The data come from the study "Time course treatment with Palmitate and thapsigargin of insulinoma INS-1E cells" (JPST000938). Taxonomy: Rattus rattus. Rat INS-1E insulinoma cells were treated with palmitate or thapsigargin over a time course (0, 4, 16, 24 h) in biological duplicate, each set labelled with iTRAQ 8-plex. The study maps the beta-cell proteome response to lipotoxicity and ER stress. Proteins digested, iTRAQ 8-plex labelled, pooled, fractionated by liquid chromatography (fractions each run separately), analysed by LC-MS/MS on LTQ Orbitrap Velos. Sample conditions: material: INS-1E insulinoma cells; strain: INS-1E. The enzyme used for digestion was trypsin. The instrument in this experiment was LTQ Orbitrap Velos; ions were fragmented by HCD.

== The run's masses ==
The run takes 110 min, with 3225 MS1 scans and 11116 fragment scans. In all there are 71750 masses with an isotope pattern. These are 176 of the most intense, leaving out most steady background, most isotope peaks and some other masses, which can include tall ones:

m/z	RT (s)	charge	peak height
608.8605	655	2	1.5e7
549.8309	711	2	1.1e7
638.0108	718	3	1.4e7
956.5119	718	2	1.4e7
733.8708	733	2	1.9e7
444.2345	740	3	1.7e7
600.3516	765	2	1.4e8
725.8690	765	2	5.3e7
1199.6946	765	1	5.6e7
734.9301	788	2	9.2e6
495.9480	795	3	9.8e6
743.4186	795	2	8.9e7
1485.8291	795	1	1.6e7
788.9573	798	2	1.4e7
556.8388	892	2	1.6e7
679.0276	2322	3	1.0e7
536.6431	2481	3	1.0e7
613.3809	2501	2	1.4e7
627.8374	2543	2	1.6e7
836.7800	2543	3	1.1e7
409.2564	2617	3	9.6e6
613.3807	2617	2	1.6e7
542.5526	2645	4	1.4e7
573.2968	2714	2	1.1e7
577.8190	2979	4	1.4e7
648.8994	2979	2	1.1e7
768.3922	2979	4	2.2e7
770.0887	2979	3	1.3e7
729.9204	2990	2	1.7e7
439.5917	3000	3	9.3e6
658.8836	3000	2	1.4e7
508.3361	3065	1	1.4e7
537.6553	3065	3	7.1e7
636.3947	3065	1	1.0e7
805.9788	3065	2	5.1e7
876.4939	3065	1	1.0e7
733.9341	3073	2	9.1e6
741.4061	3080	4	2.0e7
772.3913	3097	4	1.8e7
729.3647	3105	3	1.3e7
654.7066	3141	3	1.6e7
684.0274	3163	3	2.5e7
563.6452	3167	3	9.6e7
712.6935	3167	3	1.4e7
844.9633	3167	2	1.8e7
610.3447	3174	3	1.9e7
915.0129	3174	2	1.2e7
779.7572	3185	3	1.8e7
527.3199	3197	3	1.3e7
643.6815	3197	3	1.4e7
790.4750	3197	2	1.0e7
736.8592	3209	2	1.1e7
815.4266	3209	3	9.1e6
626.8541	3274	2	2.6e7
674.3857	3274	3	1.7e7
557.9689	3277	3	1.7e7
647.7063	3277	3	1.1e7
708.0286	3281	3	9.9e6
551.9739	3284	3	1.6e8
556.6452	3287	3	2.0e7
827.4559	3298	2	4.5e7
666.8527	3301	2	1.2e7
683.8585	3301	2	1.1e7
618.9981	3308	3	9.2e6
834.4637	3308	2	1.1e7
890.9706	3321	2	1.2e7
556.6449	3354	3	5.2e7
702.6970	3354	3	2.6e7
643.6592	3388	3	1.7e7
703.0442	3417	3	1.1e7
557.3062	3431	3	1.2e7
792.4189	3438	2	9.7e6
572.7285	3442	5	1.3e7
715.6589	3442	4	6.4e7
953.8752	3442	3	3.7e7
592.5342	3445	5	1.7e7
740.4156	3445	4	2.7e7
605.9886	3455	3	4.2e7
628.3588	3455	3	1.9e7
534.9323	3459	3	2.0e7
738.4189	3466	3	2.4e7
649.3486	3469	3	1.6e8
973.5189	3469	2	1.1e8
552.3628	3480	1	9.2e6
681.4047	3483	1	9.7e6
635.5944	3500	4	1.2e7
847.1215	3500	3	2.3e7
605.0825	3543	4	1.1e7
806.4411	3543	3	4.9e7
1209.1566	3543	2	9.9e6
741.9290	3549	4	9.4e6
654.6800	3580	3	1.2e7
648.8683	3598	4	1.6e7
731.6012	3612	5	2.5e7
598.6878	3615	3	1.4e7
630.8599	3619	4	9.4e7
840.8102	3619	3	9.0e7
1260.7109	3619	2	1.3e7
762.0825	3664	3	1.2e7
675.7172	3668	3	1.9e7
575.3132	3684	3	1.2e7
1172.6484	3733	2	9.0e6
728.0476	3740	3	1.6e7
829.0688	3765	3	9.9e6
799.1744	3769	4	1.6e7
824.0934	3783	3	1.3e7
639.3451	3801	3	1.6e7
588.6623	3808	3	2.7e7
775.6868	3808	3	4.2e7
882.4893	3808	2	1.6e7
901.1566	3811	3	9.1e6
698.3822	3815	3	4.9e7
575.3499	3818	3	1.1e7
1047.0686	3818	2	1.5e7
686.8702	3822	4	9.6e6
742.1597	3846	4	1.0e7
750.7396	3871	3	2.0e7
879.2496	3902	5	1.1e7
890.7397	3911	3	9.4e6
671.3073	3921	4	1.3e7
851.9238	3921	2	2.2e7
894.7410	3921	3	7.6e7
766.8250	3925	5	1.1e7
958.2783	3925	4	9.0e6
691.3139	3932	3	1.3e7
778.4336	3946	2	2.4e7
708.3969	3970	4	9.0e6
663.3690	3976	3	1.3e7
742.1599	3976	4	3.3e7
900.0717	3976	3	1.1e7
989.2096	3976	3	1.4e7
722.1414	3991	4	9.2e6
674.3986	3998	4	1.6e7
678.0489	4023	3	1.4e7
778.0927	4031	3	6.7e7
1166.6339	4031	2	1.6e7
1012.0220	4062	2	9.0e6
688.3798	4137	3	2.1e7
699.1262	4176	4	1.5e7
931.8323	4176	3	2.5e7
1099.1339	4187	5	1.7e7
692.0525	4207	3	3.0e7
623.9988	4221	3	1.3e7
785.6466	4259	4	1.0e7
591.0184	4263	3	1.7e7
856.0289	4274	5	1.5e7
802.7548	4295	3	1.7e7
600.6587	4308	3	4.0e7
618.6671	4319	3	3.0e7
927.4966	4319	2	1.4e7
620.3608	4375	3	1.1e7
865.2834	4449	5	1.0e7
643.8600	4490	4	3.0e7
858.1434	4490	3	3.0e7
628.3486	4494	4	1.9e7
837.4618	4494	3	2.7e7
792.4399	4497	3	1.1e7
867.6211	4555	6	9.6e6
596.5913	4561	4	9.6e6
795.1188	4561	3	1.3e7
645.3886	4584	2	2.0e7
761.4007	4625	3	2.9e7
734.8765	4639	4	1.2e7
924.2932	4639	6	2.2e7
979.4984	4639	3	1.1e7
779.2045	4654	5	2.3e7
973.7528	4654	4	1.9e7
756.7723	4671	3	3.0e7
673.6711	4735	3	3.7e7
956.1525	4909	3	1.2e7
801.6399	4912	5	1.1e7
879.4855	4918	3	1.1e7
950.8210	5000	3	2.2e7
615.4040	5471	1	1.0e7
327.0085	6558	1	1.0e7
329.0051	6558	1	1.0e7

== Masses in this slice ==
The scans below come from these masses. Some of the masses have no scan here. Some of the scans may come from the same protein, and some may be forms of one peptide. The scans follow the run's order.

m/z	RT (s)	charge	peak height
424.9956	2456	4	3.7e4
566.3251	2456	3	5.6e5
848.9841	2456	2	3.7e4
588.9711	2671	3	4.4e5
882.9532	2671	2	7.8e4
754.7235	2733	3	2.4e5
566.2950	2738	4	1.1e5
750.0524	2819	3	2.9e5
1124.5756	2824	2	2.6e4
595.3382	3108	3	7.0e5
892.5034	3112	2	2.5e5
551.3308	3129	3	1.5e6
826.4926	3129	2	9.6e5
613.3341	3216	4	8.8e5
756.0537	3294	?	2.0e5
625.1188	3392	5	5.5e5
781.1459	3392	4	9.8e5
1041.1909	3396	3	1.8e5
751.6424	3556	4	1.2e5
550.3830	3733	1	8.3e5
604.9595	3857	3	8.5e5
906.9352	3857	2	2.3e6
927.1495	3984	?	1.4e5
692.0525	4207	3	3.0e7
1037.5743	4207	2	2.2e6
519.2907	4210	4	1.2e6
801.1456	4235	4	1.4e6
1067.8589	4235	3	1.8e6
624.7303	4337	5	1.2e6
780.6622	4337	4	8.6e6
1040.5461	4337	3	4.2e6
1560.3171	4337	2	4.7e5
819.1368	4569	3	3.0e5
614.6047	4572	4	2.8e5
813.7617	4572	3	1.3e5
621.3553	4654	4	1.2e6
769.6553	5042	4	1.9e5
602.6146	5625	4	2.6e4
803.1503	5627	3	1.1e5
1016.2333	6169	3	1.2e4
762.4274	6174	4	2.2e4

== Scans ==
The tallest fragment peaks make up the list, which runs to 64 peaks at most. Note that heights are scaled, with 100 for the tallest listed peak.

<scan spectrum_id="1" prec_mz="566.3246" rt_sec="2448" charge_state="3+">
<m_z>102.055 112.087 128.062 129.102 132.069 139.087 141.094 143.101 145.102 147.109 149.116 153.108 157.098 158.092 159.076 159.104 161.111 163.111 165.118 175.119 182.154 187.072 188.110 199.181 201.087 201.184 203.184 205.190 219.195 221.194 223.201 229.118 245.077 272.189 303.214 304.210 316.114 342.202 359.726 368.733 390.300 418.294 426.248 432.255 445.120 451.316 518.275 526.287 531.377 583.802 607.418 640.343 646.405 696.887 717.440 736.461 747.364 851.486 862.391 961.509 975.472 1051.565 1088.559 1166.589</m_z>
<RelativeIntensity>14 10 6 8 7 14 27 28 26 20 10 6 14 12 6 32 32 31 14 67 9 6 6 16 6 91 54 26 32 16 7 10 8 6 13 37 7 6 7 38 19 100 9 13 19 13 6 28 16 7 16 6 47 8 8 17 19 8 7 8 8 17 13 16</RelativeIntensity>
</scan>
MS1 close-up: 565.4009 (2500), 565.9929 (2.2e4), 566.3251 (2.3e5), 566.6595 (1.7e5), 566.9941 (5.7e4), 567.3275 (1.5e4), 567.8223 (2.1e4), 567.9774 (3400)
Peaks accounted for: 102.06 [imm E] | 112.09 [imm R-NH3] | 158.09 [y1-NH3] | 175.12 [y1] | 304.21 [y2^2] | 316.11 [int(DAE)] | 359.73 [y3-H2O^2] | 368.73 [y3^2] | 390.30 [a1] | 418.29 [b1] | 426.25 [y4^2] | 526.29 [y6^2] | 531.38 [b2] | 583.80 [y7^2] | 607.42 [y2] | 640.34 [y8^2] | 646.41 [b3] | 717.44 [b4] | 736.46 [y3] | 851.49 [y4] | 961.51 [b6] | 1051.57 [y6] | 1166.59 [y7]
Candidate sequences: {"[iTRAQ8plex]-LIDAEDEK[iTRAQ8plex]R": "99%"}

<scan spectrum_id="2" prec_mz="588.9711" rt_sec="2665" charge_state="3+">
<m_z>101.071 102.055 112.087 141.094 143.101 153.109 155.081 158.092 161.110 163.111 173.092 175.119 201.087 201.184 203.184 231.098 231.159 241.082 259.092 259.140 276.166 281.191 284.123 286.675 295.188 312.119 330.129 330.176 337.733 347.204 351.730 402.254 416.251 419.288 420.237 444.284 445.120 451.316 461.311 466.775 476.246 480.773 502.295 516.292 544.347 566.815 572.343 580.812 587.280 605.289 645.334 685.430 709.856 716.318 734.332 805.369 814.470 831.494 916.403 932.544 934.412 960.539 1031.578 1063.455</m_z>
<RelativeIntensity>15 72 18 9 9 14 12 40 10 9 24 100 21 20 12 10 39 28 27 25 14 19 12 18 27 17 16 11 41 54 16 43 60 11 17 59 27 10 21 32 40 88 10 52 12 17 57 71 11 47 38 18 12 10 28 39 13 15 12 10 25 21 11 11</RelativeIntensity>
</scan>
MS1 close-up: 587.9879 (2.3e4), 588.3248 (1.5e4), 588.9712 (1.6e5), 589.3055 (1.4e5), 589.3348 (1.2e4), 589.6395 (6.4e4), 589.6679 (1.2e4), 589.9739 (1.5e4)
Peaks accounted for: 101.07 [imm Q] | 102.06 [imm E] | 112.09 [imm R-NH3] | 155.08 [int(AT-H2O)] | 158.09 [y1-NH3] | 173.09 [int(AT)] | 175.12 [y1] | 201.09 [int(EA)] | 231.10 [int(EE-CO)] | 231.16 [b1^2] | 241.08 [int(EE-H2O)] | 259.09 [int(EE)] | 259.14 [y2-NH3] | 276.17 [y2] | 286.68 [b2-NH3^2] | 295.19 [b2^2] | 312.12 [int(EEA-H2O)] | 330.13 [int(EEA)] | 330.18 [y3-NH3] | 347.20 [y3] | 351.73 [b3^2] | 416.25 [b4^2] | 461.31 [b1] | 476.25 [y4] | 480.77 [b5^2] | 516.29 [b6^2] | 572.34 [b2-NH3] | 580.81 [b7^2] | 587.28 [y5-H2O] | 605.29 [y5] | 645.33 [b8^2] | 685.43 [b3-NH3] | 709.86 [b9^2] | 716.32 [y6-H2O] | 734.33 [y6] | 805.37 [y7] | 814.47 [b4-NH3] | 831.49 [b4] | 916.40 [y8-H2O] | 932.54 [a5] | 934.41 [y8] | 960.54 [b5] | 1031.58 [b6] | 1063.46 [y9]
Candidate sequences: {"[iTRAQ8plex]-RQLEEAEEEATR": "99%"}

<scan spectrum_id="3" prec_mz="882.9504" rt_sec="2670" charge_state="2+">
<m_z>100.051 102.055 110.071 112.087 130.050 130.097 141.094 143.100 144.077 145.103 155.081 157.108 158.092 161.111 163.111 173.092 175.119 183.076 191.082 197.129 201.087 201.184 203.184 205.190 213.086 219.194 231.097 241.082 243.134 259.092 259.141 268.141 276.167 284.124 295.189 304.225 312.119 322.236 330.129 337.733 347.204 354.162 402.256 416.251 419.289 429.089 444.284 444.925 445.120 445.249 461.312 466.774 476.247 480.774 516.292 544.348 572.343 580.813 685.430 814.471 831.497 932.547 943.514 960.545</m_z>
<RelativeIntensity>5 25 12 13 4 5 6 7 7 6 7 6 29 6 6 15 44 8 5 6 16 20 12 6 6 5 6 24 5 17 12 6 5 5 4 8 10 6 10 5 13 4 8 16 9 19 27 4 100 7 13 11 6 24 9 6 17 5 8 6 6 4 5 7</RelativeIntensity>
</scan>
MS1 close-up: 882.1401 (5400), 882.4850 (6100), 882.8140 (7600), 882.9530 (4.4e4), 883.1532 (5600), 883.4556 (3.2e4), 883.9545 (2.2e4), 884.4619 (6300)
The same neutral mass as scan 2, at another charge and at about the same time. The peaks in common include scan 2's b4, b5, b6^2, b7^2, y1, y2, y3 and y4.
Peaks accounted for: 102.06 [imm E] | 112.09 [imm R-NH3] | 157.11 [y1-H2O] | 158.09 [y1-NH3] | 175.12 [y1] | 259.14 [y2-NH3] | 276.17 [y2] | 312.12 [int(EEA-H2O)] | 330.13 [int(EEA)] | 347.20 [y3] | 461.31 [b1] | 476.25 [y4] | 516.29 [b6^2] | 572.34 [b2-NH3] | 580.81 [b7^2] | 685.43 [b3-NH3] | 814.47 [b4-NH3] | 831.50 [b4] | 932.55 [a5] | 943.51 [b5-NH3] | 960.55 [b5]
Candidate sequences: {"[iTRAQ8plex]-RQLEEAEEEATR": "99%"}

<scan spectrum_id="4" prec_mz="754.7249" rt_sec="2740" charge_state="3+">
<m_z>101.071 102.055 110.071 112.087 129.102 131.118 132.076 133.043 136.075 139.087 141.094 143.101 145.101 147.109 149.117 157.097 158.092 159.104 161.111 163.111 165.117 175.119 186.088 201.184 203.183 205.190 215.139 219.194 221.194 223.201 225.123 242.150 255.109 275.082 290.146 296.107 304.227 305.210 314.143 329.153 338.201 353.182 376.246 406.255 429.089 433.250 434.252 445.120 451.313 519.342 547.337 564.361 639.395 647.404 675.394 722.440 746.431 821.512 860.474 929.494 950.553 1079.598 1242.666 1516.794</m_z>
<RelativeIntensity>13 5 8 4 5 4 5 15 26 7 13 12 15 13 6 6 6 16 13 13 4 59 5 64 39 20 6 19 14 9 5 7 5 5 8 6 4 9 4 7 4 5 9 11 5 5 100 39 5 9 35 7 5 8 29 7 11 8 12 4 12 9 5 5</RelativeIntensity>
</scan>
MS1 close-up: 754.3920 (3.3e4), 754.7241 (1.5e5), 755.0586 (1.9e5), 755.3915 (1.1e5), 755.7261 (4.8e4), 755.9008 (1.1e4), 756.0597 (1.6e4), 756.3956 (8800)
Peaks accounted for: 101.07 [imm Q] | 102.06 [imm E] | 112.09 [imm R-NH3] | 133.04 [imm C(cam)] | 136.08 [imm Y] | 158.09 [y1-NH3] | 175.12 [y1] | 186.09 [int(AN)] | 242.15 [int(LQ)] | 275.08 [int(NC[Carbamidomethyl])] | 290.15 [y2] | 305.21 [whole tag] | 314.14 [int(QAN)] | 406.26 [a1] | 434.25 [b1] | 519.34 [a2] | 547.34 [b2] | 647.40 [a3] | 675.39 [b3] | 722.44 [y3] | 746.43 [b4] | 821.51 [y4] | 860.47 [b5] | 950.55 [y5] | 1079.60 [y6] | 1242.67 [y7]
Candidate sequences: {"[iTRAQ8plex]-ELQANC[Carbamidomethyl]YEEVK[iTRAQ8plex]DR": "99%"}

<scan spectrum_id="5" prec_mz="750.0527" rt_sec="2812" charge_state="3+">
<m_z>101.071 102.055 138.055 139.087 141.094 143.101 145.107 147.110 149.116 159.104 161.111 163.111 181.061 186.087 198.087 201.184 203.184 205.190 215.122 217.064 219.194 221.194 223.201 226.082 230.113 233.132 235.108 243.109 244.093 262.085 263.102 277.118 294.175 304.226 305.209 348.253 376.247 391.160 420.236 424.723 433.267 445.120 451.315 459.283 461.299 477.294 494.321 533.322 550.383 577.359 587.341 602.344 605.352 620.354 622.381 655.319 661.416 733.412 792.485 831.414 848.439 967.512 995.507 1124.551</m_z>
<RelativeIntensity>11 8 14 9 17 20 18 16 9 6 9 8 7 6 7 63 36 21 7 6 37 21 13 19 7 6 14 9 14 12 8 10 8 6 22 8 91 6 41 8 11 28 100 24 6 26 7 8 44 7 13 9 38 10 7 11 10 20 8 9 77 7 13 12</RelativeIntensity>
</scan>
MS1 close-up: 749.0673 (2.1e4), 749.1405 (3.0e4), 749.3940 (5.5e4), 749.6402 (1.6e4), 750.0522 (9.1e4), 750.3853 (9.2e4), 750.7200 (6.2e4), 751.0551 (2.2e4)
Peaks accounted for: 101.07 [imm Q] | 102.06 [imm E] | 186.09 [int(NA)] | 230.11 [int(TQ)] | 235.11 [int(DF-CO)] | 243.11 [int(NQ)] | 244.09 [int(QD)] | 262.09 [int(M[Oxidation]N)] | 263.10 [int(DF)] | 277.12 [int(FE)] | 305.21 [whole tag] | 348.25 [a1] | 376.25 [b1] | 391.16 [int(QDF)] | 451.32 [y1] | 459.28 [b2-H2O] | 477.29 [b2] | 550.38 [y2] | 577.36 [a3] | 587.34 [b3-H2O] | 605.35 [b3] | 661.42 [y3-NH3] | 733.41 [b4] | 792.49 [y4] | 831.41 [b5-NH3] | 848.44 [b5] | 967.51 [a6] | 995.51 [b6] | 1124.55 [b7]
Candidate sequences: {"[iTRAQ8plex]-ATQQDFENAM[Oxidation]NQVK[iTRAQ8plex]": "99%"}

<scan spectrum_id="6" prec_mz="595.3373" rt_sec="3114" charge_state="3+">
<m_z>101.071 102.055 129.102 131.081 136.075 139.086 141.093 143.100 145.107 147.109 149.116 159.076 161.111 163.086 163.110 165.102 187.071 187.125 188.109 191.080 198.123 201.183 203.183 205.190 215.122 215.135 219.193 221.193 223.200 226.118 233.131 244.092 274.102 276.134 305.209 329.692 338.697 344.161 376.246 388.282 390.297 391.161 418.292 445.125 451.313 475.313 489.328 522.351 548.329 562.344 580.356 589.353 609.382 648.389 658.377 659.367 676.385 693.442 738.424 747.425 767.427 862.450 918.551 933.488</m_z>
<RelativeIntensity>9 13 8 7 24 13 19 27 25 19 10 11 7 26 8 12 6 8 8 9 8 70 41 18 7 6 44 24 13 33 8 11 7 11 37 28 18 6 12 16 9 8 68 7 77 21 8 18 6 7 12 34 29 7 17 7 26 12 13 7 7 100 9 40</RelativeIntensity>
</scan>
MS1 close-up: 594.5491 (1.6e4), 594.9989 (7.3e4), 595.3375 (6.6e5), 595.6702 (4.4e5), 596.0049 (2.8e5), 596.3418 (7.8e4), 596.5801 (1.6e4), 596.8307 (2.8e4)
Peaks accounted for: 102.06 [imm E] | 131.08 [int(SA-CO)] | 159.08 [int(SA)] | 187.07 [int(AD)] | 274.10 [int(SAD)] | 305.21 [whole tag] | 390.30 [a1] | 418.29 [b1] | 451.31 [y1] | 475.31 [b2] | 522.35 [y2] | 589.35 [b3] | 609.38 [y3] | 648.39 [a4] | 658.38 [b4-H2O] | 659.37 [b4-NH3] | 676.39 [b4] | 738.42 [y4] | 747.43 [b5] | 862.45 [b6] | 933.49 [b7]
Candidate sequences: {"[iTRAQ8plex]-LGNSADALESAK[iTRAQ8plex]": "99%"}

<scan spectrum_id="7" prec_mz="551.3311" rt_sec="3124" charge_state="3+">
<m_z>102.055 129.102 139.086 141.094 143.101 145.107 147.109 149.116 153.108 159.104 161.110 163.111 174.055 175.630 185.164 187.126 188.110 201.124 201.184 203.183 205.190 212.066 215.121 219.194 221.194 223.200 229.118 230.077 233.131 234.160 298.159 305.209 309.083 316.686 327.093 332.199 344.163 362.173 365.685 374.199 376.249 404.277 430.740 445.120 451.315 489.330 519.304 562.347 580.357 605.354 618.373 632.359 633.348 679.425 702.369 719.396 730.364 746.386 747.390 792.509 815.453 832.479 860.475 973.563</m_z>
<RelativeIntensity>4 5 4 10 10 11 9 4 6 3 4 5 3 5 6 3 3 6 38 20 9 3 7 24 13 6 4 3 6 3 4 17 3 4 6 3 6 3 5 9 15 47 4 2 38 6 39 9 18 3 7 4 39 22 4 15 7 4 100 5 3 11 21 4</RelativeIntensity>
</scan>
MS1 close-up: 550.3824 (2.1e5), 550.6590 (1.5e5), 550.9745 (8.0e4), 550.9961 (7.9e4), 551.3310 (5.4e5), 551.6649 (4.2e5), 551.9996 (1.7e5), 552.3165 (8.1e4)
Peaks accounted for: 102.06 [imm E] | 201.12 [int(VE-CO)] | 229.12 [int(VE)] | 230.08 [int(DN)] | 305.21 [whole tag] | 404.28 [b1] | 451.32 [y1] | 519.30 [b2] | 562.35 [y2-H2O] | 580.36 [y2] | 605.35 [a3] | 633.35 [b3] | 679.43 [y3] | 719.40 [a4] | 730.36 [b4-NH3] | 747.39 [b4] | 792.51 [y4] | 832.48 [a5] | 860.48 [b5] | 973.56 [b6]
Candidate sequences: {"[iTRAQ8plex]-VDNNLIVEK[iTRAQ8plex]": "99%"}

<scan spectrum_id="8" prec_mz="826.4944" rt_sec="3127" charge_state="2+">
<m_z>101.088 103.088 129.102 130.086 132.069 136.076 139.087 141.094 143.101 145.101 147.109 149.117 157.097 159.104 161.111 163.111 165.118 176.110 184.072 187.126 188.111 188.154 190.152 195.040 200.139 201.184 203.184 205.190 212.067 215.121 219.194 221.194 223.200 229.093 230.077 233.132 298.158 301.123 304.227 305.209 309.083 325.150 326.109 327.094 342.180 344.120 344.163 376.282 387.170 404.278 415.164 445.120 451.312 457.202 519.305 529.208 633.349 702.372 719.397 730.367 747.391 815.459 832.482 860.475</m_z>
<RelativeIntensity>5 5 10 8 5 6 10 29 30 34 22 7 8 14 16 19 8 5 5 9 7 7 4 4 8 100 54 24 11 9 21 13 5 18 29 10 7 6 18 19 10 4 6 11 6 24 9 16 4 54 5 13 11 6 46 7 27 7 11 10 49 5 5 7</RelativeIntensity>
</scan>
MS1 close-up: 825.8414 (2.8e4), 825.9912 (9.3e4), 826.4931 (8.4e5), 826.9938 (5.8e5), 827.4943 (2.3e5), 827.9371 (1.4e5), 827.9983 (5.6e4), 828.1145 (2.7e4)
Same neutral mass as scan 7, in a different charge state and at about the same time. Recurring here: that scan's b1, b2, b3, b4, b5 and y1.
Peaks accounted for: 305.21 [whole tag] | 342.18 [int(NNL)] | 344.12 [int(DNN)] | 376.28 [a1] | 404.28 [b1] | 451.31 [y1] | 457.20 [int(DNNL)] | 519.31 [b2] | 633.35 [b3] | 719.40 [a4] | 730.37 [b4-NH3] | 747.39 [b4] | 832.48 [a5] | 860.48 [b5]
Candidate sequences: {"[iTRAQ8plex]-VDNNLIVEK[iTRAQ8plex]": "99%"}

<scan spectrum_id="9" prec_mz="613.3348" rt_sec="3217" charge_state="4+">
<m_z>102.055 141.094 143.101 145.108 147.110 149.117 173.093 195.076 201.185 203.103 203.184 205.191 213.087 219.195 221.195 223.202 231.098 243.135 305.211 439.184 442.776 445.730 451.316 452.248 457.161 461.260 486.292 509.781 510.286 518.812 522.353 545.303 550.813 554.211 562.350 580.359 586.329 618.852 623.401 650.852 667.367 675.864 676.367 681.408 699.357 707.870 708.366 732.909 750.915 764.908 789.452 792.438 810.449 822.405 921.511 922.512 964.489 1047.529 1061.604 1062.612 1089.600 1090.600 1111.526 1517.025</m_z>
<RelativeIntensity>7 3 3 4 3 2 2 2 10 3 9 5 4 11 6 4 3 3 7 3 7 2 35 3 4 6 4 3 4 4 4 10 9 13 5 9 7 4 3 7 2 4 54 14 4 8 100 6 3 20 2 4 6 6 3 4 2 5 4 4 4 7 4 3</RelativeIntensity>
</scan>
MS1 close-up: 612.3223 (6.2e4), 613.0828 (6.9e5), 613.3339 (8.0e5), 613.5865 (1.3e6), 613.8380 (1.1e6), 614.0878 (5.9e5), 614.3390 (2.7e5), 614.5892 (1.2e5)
Peaks accounted for: nothing assigned
Candidate sequences: none found

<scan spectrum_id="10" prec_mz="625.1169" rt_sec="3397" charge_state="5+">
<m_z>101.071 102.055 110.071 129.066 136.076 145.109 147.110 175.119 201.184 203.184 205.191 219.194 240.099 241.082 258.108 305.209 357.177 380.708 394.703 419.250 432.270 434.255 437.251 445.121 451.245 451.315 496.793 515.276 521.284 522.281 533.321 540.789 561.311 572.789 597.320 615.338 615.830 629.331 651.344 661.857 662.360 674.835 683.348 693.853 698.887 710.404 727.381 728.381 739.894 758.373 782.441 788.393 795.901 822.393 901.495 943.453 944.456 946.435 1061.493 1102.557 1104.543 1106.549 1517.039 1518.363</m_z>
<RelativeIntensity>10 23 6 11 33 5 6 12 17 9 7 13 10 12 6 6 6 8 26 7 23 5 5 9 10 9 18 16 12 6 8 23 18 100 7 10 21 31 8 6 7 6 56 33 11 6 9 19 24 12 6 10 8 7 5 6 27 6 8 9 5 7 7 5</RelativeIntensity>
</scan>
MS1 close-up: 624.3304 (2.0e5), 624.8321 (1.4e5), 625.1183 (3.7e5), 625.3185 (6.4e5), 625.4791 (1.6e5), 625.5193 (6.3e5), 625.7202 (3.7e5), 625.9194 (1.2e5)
Peaks accounted for: 101.07 [imm Q] | 102.06 [imm E] | 110.07 [imm H] | 129.07 [int(GA)] | 240.10 [int(EQ-H2O)] | 258.11 [int(EQ)] | 305.21 [whole tag] | 357.18 [int(IQD)] | 394.70 [b4^2] | 432.27 [y5^2] | 451.25 [b5^2] | 451.32 [y1] | 496.79 [y6^2] | 515.28 [b6^2] | 561.31 [y7^2] | 572.79 [b7^2] | 629.33 [b8^2] | 651.34 [b3] | 674.84 [y9-NH3^2] | 683.35 [y9^2] | 693.85 [b9^2] | 739.89 [y10^2] | 758.37 [b10^2] | 788.39 [b4] | 822.39 [b11^2] | 901.50 [b5]
Candidate sequences: {"[iTRAQ8plex]-M[Oxidation]QAHIQDLEEQLDEEEGARQK[iTRAQ8plex]": "99%"}

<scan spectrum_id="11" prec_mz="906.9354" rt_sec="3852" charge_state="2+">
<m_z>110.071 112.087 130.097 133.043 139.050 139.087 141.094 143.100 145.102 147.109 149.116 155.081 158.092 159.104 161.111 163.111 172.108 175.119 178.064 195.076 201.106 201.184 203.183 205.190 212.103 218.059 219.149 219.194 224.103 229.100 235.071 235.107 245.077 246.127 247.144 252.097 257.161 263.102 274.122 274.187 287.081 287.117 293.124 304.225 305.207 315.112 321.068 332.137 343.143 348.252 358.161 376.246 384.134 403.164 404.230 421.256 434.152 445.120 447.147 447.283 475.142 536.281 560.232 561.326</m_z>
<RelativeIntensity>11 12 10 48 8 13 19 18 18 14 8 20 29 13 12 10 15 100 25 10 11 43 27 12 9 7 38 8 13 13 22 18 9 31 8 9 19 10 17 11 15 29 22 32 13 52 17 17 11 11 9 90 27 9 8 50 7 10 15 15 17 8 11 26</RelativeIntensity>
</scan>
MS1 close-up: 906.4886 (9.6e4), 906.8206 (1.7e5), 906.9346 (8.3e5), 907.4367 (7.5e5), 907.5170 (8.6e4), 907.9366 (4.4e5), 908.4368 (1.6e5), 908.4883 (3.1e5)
Peaks accounted for: 112.09 [imm R-NH3] | 133.04 [imm C(cam)] | 158.09 [y1-NH3] | 175.12 [y1] | 257.16 [y2-NH3] | 274.19 [y2] | 305.21 [whole tag] | 315.11 [int(PGC[Carbamidomethyl])] | 348.25 [a1] | 358.16 [int(LED)] | 376.25 [b1] | 403.16 [int(C[Carbamidomethyl]LE)] | 404.23 [y3-NH3] | 421.26 [y3] | 434.15 [int(C[Carbamidomethyl]C[Carbamidomethyl]L)] | 447.28 [b2] | 475.14 [int(PGC[Carbamidomethyl]C[Carbamidomethyl])] | 536.28 [y4] | 561.33 [b3]
Candidate sequences: {"[iTRAQ8plex]-AANPGC[Carbamidomethyl]C[Carbamidomethyl]LEDFVR": "99%"}

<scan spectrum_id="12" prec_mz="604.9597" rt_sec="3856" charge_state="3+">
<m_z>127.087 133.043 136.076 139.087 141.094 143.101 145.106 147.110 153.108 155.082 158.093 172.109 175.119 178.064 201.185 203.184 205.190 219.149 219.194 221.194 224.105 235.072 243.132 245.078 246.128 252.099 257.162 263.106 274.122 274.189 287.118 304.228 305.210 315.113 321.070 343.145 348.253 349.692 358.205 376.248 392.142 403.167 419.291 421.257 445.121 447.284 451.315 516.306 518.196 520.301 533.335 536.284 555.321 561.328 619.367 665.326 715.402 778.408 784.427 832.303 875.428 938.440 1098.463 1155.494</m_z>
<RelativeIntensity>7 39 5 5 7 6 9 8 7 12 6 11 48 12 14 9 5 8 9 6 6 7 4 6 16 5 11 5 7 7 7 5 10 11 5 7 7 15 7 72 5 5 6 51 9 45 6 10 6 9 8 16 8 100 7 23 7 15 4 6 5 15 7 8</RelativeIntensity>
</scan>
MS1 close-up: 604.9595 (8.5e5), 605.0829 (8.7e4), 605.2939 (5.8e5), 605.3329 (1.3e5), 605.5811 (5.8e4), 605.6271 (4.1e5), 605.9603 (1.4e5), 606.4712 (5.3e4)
The same neutral mass as scan 11, in a different charge state and at about the same time. Shared peaks include scan 11's b1, b2, b3, y1, y2, y3 and y4.
Peaks accounted for: 127.09 [int(PG-CO)] | 133.04 [imm C(cam)] | 155.08 [int(PG)] | 158.09 [y1-NH3] | 175.12 [y1] | 243.13 [int(LE)] | 245.08 [int(ED)] | 246.13 [int(C[Carbamidomethyl]L-CO)] | 257.16 [y2-NH3] | 263.11 [int(DF)] | 274.12 [int(C[Carbamidomethyl]L)] | 274.19 [y2] | 305.21 [whole tag] | 315.11 [int(PGC[Carbamidomethyl])] | 321.07 [int(C[Carbamidomethyl]C[Carbamidomethyl])] | 348.25 [a1] | 376.25 [b1] | 392.14 [int(EDF)] | 403.17 [int(C[Carbamidomethyl]LE)] | 419.29 [a2] | 421.26 [y3] | 447.28 [b2] | 518.20 [int(C[Carbamidomethyl]LED)] | 533.34 [a3] | 536.28 [y4] | 561.33 [b3] | 665.33 [y5] | 715.40 [b5] | 778.41 [y6] | 875.43 [b6] | 938.44 [y7] | 1098.46 [y8] | 1155.49 [y9]
Candidate sequences: {"[iTRAQ8plex]-AANPGC[Carbamidomethyl]C[Carbamidomethyl]LEDFVR": "99%"}

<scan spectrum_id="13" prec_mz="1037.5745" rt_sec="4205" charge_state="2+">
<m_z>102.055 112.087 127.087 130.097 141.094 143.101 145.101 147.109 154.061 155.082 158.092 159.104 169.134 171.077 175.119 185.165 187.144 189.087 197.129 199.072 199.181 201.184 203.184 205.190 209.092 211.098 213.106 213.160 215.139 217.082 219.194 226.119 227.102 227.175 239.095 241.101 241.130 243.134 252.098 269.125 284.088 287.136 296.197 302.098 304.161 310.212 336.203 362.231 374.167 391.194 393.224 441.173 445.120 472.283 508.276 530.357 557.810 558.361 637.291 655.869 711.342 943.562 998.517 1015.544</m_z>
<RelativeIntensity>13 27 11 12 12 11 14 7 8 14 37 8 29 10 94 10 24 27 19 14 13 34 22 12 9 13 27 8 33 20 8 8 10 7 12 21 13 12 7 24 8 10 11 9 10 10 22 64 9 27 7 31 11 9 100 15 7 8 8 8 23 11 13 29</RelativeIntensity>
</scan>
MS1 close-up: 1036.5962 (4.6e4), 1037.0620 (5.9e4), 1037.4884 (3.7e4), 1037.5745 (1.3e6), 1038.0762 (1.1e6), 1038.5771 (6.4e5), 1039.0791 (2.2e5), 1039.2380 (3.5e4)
Peaks accounted for: 102.06 [imm E] | 112.09 [imm R-NH3] | 158.09 [y1-NH3] | 175.12 [y1] | 284.09 [int(EGD-H2O)] | 287.14 [y2-NH3] | 302.10 [int(EGD)] | 304.16 [y2] | 362.23 [b1] | 374.17 [y3-NH3] | 391.19 [y3] | 530.36 [a3] | 557.81 [b8^2] | 558.36 [b3] | 655.87 [b10-H2O^2] | 998.52 [b7-NH3] | 1015.54 [b7]
Candidate sequences: {"[iTRAQ8plex]-GPVREGDVLTLLESER": "90%"}

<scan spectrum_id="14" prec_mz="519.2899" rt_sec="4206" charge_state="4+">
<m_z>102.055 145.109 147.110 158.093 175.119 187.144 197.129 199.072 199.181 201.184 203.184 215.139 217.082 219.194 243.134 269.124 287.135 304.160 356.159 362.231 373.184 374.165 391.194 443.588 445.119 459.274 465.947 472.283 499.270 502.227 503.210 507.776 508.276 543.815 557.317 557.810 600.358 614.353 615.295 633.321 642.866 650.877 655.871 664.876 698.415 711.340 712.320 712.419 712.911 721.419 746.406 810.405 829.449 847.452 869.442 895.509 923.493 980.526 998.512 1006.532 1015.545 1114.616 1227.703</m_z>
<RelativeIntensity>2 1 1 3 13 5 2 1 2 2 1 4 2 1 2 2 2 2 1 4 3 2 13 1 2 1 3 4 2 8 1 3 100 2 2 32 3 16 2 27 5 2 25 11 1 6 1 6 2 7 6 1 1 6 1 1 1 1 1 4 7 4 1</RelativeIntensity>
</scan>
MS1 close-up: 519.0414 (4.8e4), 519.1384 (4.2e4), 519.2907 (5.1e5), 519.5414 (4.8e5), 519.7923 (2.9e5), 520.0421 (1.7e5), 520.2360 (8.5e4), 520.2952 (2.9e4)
The same neutral mass as scan 13, at another charge and at about the same time. Shared peaks include scan 13's b1, b7, b8^2, y1, y2 and y3.
Peaks accounted for: 102.06 [imm E] | 158.09 [y1-NH3] | 175.12 [y1] | 187.14 [int(LT-CO)] | 197.13 [int(PV)] | 199.07 [int(ES-H2O)] | 215.14 [int(LT)] | 217.08 [int(ES)] | 243.13 [int(LE)] | 287.14 [y2-NH3] | 304.16 [y2] | 362.23 [b1] | 373.18 [y3-H2O] | 374.17 [y3-NH3] | 391.19 [y3] | 499.27 [b7-H2O^2] | 502.23 [y4-H2O] | 503.21 [y4-NH3] | 508.28 [b7^2] | 557.81 [b8^2] | 614.35 [b9^2] | 633.32 [y5] | 655.87 [b10-H2O^2] | 664.88 [b10^2] | 712.42 [b11-H2O^2] | 712.91 [b11-NH3^2] | 721.42 [b11^2] | 746.41 [y6] | 829.45 [y7-H2O] | 847.45 [y7] | 998.51 [b7-NH3] | 1015.55 [b7] | 1114.62 [b8] | 1227.70 [b9]
Candidate sequences: {"[iTRAQ8plex]-GPVREGDVLTLLESER": "99%"}

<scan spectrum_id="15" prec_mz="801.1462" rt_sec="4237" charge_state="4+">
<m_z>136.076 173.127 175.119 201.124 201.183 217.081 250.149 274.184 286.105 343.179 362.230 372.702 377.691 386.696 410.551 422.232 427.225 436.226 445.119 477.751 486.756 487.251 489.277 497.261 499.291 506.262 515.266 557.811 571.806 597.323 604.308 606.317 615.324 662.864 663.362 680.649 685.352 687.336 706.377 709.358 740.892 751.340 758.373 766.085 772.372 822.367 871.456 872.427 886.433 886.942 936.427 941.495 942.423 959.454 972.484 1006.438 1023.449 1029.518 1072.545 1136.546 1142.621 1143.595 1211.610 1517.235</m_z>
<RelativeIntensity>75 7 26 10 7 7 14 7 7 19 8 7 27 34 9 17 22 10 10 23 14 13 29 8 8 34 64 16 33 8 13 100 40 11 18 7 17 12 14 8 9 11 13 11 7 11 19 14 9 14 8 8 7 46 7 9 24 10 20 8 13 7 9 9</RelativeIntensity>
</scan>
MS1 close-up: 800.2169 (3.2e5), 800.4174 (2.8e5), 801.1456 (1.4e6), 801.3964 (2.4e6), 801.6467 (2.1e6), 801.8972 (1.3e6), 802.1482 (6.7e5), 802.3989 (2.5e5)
Peaks accounted for: 136.08 [imm Y] | 173.13 [int(VT-CO)] | 175.12 [y1] | 201.12 [int(VT)] | 217.08 [int(SE)] | 250.15 [b2^2] | 274.18 [y2] | 343.18 [b4^2] | 362.23 [b1] | 377.69 [b5-H2O^2] | 386.70 [b5^2] | 427.23 [b6-H2O^2] | 436.23 [b6^2] | 477.75 [b7-H2O^2] | 486.76 [b7^2] | 487.25 [b7^2 isotope] | 489.28 [y4] | 499.29 [b2] | 506.26 [b8-H2O^2] | 515.27 [b8^2] | 571.81 [b9^2] | 604.31 [y5] | 606.32 [b10-H2O^2] | 615.32 [b10^2] | 662.86 [b11-H2O^2] | 663.36 [b11-H2O^2 isotope] | 685.35 [b4] | 687.34 [y6-CH4SO] | 706.38 [b12-H2O^2] | 751.34 [y6] | 758.37 [y7-CH4SO] | 772.37 [b5] | 822.37 [y7] | 871.46 [b6] | 872.43 [y8-CH4SO] | 886.43 [b16-H2O^2] | 886.94 [b16-H2O^2 isotope] | 936.43 [y8] | 959.45 [y9-CH4SO] | 972.48 [b7] | 1006.44 [y9-NH3] | 1023.45 [y9] | 1029.52 [b8] | 1072.55 [y10-CH4SO] | 1136.55 [y10] | 1142.62 [b9] | 1211.61 [b10-H2O]
Candidate sequences: {"[iTRAQ8plex]-GHADSVTGLSLSSEGSYLLSNAM[Oxidation]DNTVR": "99%"}

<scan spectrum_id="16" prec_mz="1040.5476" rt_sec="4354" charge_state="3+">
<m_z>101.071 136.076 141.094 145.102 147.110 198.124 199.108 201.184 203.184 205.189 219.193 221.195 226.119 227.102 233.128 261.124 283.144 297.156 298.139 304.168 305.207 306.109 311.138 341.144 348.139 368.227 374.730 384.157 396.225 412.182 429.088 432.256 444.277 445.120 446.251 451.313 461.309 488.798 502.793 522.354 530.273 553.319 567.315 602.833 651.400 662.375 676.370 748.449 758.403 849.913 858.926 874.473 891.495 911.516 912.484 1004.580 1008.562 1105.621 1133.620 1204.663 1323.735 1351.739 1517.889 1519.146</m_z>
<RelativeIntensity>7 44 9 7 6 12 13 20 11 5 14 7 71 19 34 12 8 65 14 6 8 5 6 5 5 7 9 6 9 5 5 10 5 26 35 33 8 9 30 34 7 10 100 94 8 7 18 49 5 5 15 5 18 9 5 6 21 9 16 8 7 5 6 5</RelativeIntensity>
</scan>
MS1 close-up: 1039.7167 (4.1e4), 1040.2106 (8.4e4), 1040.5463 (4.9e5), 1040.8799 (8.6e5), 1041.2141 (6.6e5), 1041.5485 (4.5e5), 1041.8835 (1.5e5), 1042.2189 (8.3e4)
Peaks accounted for: 101.07 [imm Q] | 136.08 [imm Y] | 198.12 [int(PQ-CO)] | 199.11 [int(PE-CO)] | 226.12 [int(PQ)] | 227.10 [int(PE)] | 233.13 [int(PY-CO)] | 261.12 [int(PY)] | 283.14 [int(FY-CO)] | 297.16 [int(PQA)] | 298.14 [int(PEA)] | 305.21 [whole tag] | 311.14 [int(FY)] | 341.14 [int(DPQ)] | 374.73 [y4^2] | 396.23 [int(PQAV)] | 412.18 [int(DPQA)] | 446.25 [b5^2] | 451.31 [y1] | 461.31 [b1] | 502.79 [b6^2] | 522.35 [y2] | 567.32 [b7^2] | 602.83 [b8^2] | 651.40 [y3] | 676.37 [b9^2] | 748.45 [y4] | 849.91 [b12-H2O^2] | 858.93 [b12^2] | 874.47 [b5-NH3] | 891.50 [b5] | 911.52 [y5] | 1004.58 [b6] | 1008.56 [y6] | 1105.62 [a7] | 1133.62 [b7] | 1204.66 [b8] | 1323.74 [a9] | 1351.74 [b9]
Candidate sequences: {"[iTRAQ8plex]-RGPFELEAFYSDPQAVPYPEAK[iTRAQ8plex]": "99%"}

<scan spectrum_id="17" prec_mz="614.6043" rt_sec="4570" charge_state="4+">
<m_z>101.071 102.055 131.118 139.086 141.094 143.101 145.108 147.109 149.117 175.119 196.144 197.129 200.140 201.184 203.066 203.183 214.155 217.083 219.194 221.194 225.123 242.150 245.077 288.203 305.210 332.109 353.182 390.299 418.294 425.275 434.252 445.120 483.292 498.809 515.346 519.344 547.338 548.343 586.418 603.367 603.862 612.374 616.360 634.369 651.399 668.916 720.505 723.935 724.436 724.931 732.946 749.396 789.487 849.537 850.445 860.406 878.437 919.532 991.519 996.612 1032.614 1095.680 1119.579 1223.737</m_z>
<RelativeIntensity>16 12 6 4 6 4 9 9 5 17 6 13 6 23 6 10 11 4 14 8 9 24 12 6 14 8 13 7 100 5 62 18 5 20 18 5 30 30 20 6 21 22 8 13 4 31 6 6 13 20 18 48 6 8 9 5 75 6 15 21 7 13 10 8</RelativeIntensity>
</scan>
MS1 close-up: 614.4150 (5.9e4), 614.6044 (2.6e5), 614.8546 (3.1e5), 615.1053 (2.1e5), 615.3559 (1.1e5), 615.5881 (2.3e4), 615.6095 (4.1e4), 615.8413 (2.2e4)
Peaks accounted for: 101.07 [imm Q] | 102.06 [imm E] | 175.12 [y1] | 203.07 [int(SD)] | 214.16 [int(IQ-CO)] | 217.08 [int(DE-CO)] | 242.15 [int(IQ)] | 245.08 [int(DE)] | 288.20 [y2] | 305.21 [whole tag] | 332.11 [int(SDE)] | 425.28 [y4^2] | 434.25 [b1] | 483.29 [int(IQIQ)] | 498.81 [y5^2] | 519.34 [a2] | 547.34 [b2] | 548.34 [y6^2] | 603.37 [y7-H2O^2] | 603.86 [y7-NH3^2] | 612.37 [y7^2] | 616.36 [b3-H2O] | 634.37 [b3] | 668.92 [y8^2] | 720.51 [y3] | 723.94 [y9-H2O^2] | 724.44 [y9-NH3^2] | 724.93 [y9-NH3^2 isotope] | 732.95 [y9^2] | 749.40 [b4] | 789.49 [y10^2] | 849.54 [y4] | 850.45 [a5] | 878.44 [b5] | 991.52 [b6] | 996.61 [y5] | 1095.68 [y6] | 1119.58 [b7] | 1223.74 [y7]
Candidate sequences: {"[iTRAQ8plex]-ELSDEIQIQVFEK[iTRAQ8plex]LR": "99%"}

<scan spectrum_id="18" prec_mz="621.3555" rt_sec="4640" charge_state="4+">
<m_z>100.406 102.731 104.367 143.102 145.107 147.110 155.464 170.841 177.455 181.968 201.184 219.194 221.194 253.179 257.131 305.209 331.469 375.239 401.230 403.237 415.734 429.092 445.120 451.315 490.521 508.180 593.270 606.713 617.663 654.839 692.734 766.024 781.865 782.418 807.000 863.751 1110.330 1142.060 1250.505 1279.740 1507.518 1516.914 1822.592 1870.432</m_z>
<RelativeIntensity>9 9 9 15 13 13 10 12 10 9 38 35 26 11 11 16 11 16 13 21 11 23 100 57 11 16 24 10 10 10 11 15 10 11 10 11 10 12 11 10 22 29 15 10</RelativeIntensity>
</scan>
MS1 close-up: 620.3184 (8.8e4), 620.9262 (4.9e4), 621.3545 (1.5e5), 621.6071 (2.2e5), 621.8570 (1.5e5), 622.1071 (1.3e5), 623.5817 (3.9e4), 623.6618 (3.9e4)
Peaks accounted for: nothing assigned
Candidate sequences: no reliable match

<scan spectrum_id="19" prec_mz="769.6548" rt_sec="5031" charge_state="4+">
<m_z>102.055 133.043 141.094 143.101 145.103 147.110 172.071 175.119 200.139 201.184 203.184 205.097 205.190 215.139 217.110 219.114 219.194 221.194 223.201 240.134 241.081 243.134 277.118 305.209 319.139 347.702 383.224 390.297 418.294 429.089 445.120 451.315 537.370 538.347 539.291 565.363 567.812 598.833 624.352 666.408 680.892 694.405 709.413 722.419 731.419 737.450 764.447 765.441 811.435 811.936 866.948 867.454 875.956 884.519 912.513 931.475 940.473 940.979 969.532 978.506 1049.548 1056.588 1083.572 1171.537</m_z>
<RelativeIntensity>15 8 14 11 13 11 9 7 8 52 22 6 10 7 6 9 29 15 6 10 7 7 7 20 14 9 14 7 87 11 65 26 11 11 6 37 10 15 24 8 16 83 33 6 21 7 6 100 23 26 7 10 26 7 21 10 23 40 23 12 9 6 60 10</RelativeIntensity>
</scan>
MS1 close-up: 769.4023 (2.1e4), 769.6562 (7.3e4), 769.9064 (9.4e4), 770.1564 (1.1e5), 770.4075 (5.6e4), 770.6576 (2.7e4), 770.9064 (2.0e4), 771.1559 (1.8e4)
Peaks accounted for: 102.06 [imm E] | 133.04 [imm C(cam)] | 172.07 [int(GN)] | 205.10 [int(FG)] | 215.14 [int(TI)] | 219.11 [int(AF)] | 243.13 [int(IE)] | 277.12 [int(FE)] | 305.21 [whole tag] | 319.14 [int(FGN)] | 390.30 [a1] | 418.29 [b1] | 451.32 [y1] | 537.37 [a2] | 538.35 [y2] | 565.36 [b2] | 567.81 [y8^2] | 624.35 [y9^2] | 666.41 [a3] | 680.89 [y10^2] | 694.41 [b3] | 709.41 [y4] | 722.42 [y11-H2O^2] | 731.42 [y11^2] | 737.45 [a4] | 765.44 [b4] | 811.44 [y12^2] | 811.94 [y12^2 isotope] | 866.95 [y13-H2O^2] | 867.45 [y13-H2O^2 isotope] | 875.96 [y13^2] | 884.52 [a5] | 912.51 [b5] | 931.48 [y14-H2O^2] | 940.47 [y14^2] | 940.98 [y14^2 isotope] | 969.53 [b6] | 978.51 [y7] | 1049.55 [b15^2] | 1083.57 [b7]
Candidate sequences: {"[iTRAQ8plex]-LFEAFGNIEEC[Carbamidomethyl]TILRGPDGNSK[iTRAQ8plex]": "99%"}

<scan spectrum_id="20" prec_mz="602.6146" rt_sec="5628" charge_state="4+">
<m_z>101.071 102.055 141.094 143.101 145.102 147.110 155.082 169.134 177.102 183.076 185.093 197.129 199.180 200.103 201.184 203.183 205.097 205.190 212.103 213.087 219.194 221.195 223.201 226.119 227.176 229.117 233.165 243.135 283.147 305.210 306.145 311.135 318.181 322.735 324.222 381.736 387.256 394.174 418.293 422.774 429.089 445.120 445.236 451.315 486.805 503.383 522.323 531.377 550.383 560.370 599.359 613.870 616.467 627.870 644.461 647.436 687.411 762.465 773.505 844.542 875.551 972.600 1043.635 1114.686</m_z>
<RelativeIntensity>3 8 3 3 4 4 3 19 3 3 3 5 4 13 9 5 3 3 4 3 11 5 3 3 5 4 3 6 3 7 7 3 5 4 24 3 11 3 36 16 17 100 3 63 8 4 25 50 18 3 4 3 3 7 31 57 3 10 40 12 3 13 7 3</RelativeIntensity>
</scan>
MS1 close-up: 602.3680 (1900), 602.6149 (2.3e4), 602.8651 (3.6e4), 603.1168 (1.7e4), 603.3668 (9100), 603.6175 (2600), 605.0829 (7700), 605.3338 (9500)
Peaks accounted for: 101.07 [imm Q] | 102.06 [imm E] | 169.13 [int(PV-CO)] | 177.10 [int(GF-CO)] | 185.09 [int(DP-CO)] | 197.13 [int(PV)] | 199.18 [int(LL-CO)] | 200.10 [int(AQ)] | 205.10 [int(GF)] | 213.09 [int(DP)] | 227.18 [int(LL)] | 229.12 [int(LD)] | 243.14 [int(LE)] | 305.21 [whole tag] | 306.15 [int(TGF)] | 318.18 [int(GFL)] | 324.22 [y3^2] | 381.74 [y4^2] | 418.29 [b1] | 451.32 [y1] | 503.38 [a2] | 531.38 [b2] | 550.38 [y2] | 616.47 [a3] | 644.46 [b3] | 647.44 [y3] | 762.47 [y4] | 773.51 [b4] | 844.54 [b5] | 875.55 [y5] | 972.60 [b6] | 1043.64 [b7]
Candidate sequences: {"[iTRAQ8plex]-LLLEAQAATGFLLDPVK[iTRAQ8plex]": "99%"}

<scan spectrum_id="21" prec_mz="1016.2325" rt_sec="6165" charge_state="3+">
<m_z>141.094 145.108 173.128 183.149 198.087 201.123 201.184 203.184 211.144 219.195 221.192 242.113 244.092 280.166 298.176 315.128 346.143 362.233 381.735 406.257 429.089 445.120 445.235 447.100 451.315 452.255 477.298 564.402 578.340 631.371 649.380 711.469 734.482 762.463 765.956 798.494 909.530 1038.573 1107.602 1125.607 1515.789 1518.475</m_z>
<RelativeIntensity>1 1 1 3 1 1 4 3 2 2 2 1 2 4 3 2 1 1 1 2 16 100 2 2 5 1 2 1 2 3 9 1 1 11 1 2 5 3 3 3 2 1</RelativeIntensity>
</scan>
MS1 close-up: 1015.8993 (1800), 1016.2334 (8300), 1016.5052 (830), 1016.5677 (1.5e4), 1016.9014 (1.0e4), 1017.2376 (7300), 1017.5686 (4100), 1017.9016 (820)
Peaks accounted for: 280.17 [int(SPL-H2O)] | 298.18 [int(SPL)] | 315.13 [int(QDA)] | 406.26 [b1] | 451.32 [y1] | 477.30 [b2] | 564.40 [y2] | 578.34 [b3] | 631.37 [b4-H2O] | 649.38 [b4] | 711.47 [y3] | 762.46 [b5] | 798.49 [y4] | 909.53 [b6] | 1038.57 [b7] | 1107.60 [b8-H2O] | 1125.61 [b8]
Candidate sequences: {"[iTRAQ8plex]-TATALFESPLSATVQDALQSFLK[iTRAQ8plex]": "99%"}

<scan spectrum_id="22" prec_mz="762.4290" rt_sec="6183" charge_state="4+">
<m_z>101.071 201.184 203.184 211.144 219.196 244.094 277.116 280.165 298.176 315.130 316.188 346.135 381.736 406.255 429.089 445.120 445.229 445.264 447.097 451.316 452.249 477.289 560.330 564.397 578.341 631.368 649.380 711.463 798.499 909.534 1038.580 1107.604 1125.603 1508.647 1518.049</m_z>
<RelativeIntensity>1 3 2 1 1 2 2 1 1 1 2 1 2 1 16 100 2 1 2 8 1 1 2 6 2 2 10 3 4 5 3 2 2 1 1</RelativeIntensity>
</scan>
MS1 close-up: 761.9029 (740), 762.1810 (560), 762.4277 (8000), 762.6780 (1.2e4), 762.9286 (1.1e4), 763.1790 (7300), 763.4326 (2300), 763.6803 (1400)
Same neutral mass as scan 21, in a different charge state and at about the same time. Shared peaks include scan 21's b4, b6, b7, b8, y1, y2, y3 and y4.
Peaks accounted for: 101.07 [imm Q] | 280.17 [int(SPL-H2O)] | 298.18 [int(SPL)] | 315.13 [int(QDA)] | 406.26 [b1] | 451.32 [y1] | 477.29 [b2] | 560.33 [b3-H2O] | 564.40 [y2] | 578.34 [b3] | 631.37 [b4-H2O] | 649.38 [b4] | 711.46 [y3] | 798.50 [y4] | 909.53 [b6] | 1038.58 [b7] | 1107.60 [b8-H2O] | 1125.60 [b8]
Candidate sequences: {"[iTRAQ8plex]-TATALFESPLSATVQDALQSFLK[iTRAQ8plex]": "99%"}

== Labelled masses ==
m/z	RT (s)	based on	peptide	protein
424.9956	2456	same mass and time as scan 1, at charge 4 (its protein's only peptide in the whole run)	[iTRAQ8plex]-LIDAEDEK[iTRAQ8plex]R	Rabgap1 (rests on one peptide)
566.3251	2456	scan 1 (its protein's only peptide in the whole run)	[iTRAQ8plex]-LIDAEDEK[iTRAQ8plex]R	Rabgap1 (rests on one peptide)
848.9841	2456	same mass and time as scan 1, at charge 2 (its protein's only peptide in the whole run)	[iTRAQ8plex]-LIDAEDEK[iTRAQ8plex]R	Rabgap1 (rests on one peptide)
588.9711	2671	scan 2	[iTRAQ8plex]-RQLEEAEEEATR	Myh10
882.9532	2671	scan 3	[iTRAQ8plex]-RQLEEAEEEATR	Myh10
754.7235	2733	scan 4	[iTRAQ8plex]-ELQANC[Carbamidomethyl]YEEVK[iTRAQ8plex]DR	Cfl1
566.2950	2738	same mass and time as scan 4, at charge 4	[iTRAQ8plex]-ELQANC[Carbamidomethyl]YEEVK[iTRAQ8plex]DR	Cfl1
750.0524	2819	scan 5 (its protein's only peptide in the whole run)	[iTRAQ8plex]-ATQQDFENAM[Oxidation]NQVK[iTRAQ8plex]	Eci2 (rests on one peptide)
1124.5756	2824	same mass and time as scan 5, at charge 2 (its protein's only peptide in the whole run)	[iTRAQ8plex]-ATQQDFENAM[Oxidation]NQVK[iTRAQ8plex]	Eci2 (rests on one peptide)
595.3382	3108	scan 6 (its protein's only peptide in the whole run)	[iTRAQ8plex]-LGNSADALESAK[iTRAQ8plex]	Pex11b (rests on one peptide)
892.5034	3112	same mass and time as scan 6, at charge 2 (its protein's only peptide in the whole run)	[iTRAQ8plex]-LGNSADALESAK[iTRAQ8plex]	Pex11b (rests on one peptide)
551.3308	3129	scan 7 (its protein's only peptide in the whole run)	[iTRAQ8plex]-VDNNLIVEK[iTRAQ8plex]	Cdk13 (rests on one peptide)
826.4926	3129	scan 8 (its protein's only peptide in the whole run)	[iTRAQ8plex]-VDNNLIVEK[iTRAQ8plex]	Cdk13 (rests on one peptide)
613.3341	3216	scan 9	not assigned	-
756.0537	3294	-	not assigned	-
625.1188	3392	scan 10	[iTRAQ8plex]-M[Oxidation]QAHIQDLEEQLDEEEGARQK[iTRAQ8plex]	Myh10
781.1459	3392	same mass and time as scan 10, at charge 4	[iTRAQ8plex]-M[Oxidation]QAHIQDLEEQLDEEEGARQK[iTRAQ8plex]	Myh10
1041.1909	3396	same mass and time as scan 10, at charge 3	[iTRAQ8plex]-M[Oxidation]QAHIQDLEEQLDEEEGARQK[iTRAQ8plex]	Myh10
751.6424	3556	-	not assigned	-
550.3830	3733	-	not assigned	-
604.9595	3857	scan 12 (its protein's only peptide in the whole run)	[iTRAQ8plex]-AANPGC[Carbamidomethyl]C[Carbamidomethyl]LEDFVR	Rab3gap1 (rests on one peptide)
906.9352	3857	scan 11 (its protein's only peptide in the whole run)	[iTRAQ8plex]-AANPGC[Carbamidomethyl]C[Carbamidomethyl]LEDFVR	Rab3gap1 (rests on one peptide)
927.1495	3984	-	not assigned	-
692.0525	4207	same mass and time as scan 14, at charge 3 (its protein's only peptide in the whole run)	[iTRAQ8plex]-GPVREGDVLTLLESER	Rps28 (rests on one peptide)
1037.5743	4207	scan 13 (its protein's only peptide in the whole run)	[iTRAQ8plex]-GPVREGDVLTLLESER	Rps28 (rests on one peptide)
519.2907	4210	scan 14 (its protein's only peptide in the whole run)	[iTRAQ8plex]-GPVREGDVLTLLESER	Rps28 (rests on one peptide)
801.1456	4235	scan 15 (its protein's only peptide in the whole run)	[iTRAQ8plex]-GHADSVTGLSLSSEGSYLLSNAM[Oxidation]DNTVR	Snrnp40 (rests on one peptide)
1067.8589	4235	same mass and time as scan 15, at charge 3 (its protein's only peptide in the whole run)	[iTRAQ8plex]-GHADSVTGLSLSSEGSYLLSNAM[Oxidation]DNTVR	Snrnp40 (rests on one peptide)
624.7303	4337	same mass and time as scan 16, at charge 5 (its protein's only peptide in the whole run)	[iTRAQ8plex]-RGPFELEAFYSDPQAVPYPEAK[iTRAQ8plex]	Hsph1 (rests on one peptide)
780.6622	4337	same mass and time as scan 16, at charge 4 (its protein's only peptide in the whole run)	[iTRAQ8plex]-RGPFELEAFYSDPQAVPYPEAK[iTRAQ8plex]	Hsph1 (rests on one peptide)
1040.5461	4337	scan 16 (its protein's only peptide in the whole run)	[iTRAQ8plex]-RGPFELEAFYSDPQAVPYPEAK[iTRAQ8plex]	Hsph1 (rests on one peptide)
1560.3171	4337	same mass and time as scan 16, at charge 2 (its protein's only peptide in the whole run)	[iTRAQ8plex]-RGPFELEAFYSDPQAVPYPEAK[iTRAQ8plex]	Hsph1 (rests on one peptide)
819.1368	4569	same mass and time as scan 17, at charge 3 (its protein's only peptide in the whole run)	[iTRAQ8plex]-ELSDEIQIQVFEK[iTRAQ8plex]LR	Nup210 (rests on one peptide)
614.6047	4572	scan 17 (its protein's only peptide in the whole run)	[iTRAQ8plex]-ELSDEIQIQVFEK[iTRAQ8plex]LR	Nup210 (rests on one peptide)
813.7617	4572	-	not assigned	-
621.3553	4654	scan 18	not assigned	-
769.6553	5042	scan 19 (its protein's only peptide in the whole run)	[iTRAQ8plex]-LFEAFGNIEEC[Carbamidomethyl]TILRGPDGNSK[iTRAQ8plex]	Celf4 (rests on one peptide)
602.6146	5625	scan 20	[iTRAQ8plex]-LLLEAQAATGFLLDPVK[iTRAQ8plex]	Plec
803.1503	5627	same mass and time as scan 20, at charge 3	[iTRAQ8plex]-LLLEAQAATGFLLDPVK[iTRAQ8plex]	Plec
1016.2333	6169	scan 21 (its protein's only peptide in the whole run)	[iTRAQ8plex]-TATALFESPLSATVQDALQSFLK[iTRAQ8plex]	Rmdn3 (rests on one peptide)
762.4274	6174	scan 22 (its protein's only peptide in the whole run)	[iTRAQ8plex]-TATALFESPLSATVQDALQSFLK[iTRAQ8plex]	Rmdn3 (rests on one peptide)

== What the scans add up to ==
- Scans 2, 3 and 10: 2 peptides of Myosin-10 (Myh10, Q9JLT0, Rattus norvegicus). These scans cover residues 948-968 and 1884-1895 of its 1976 residues.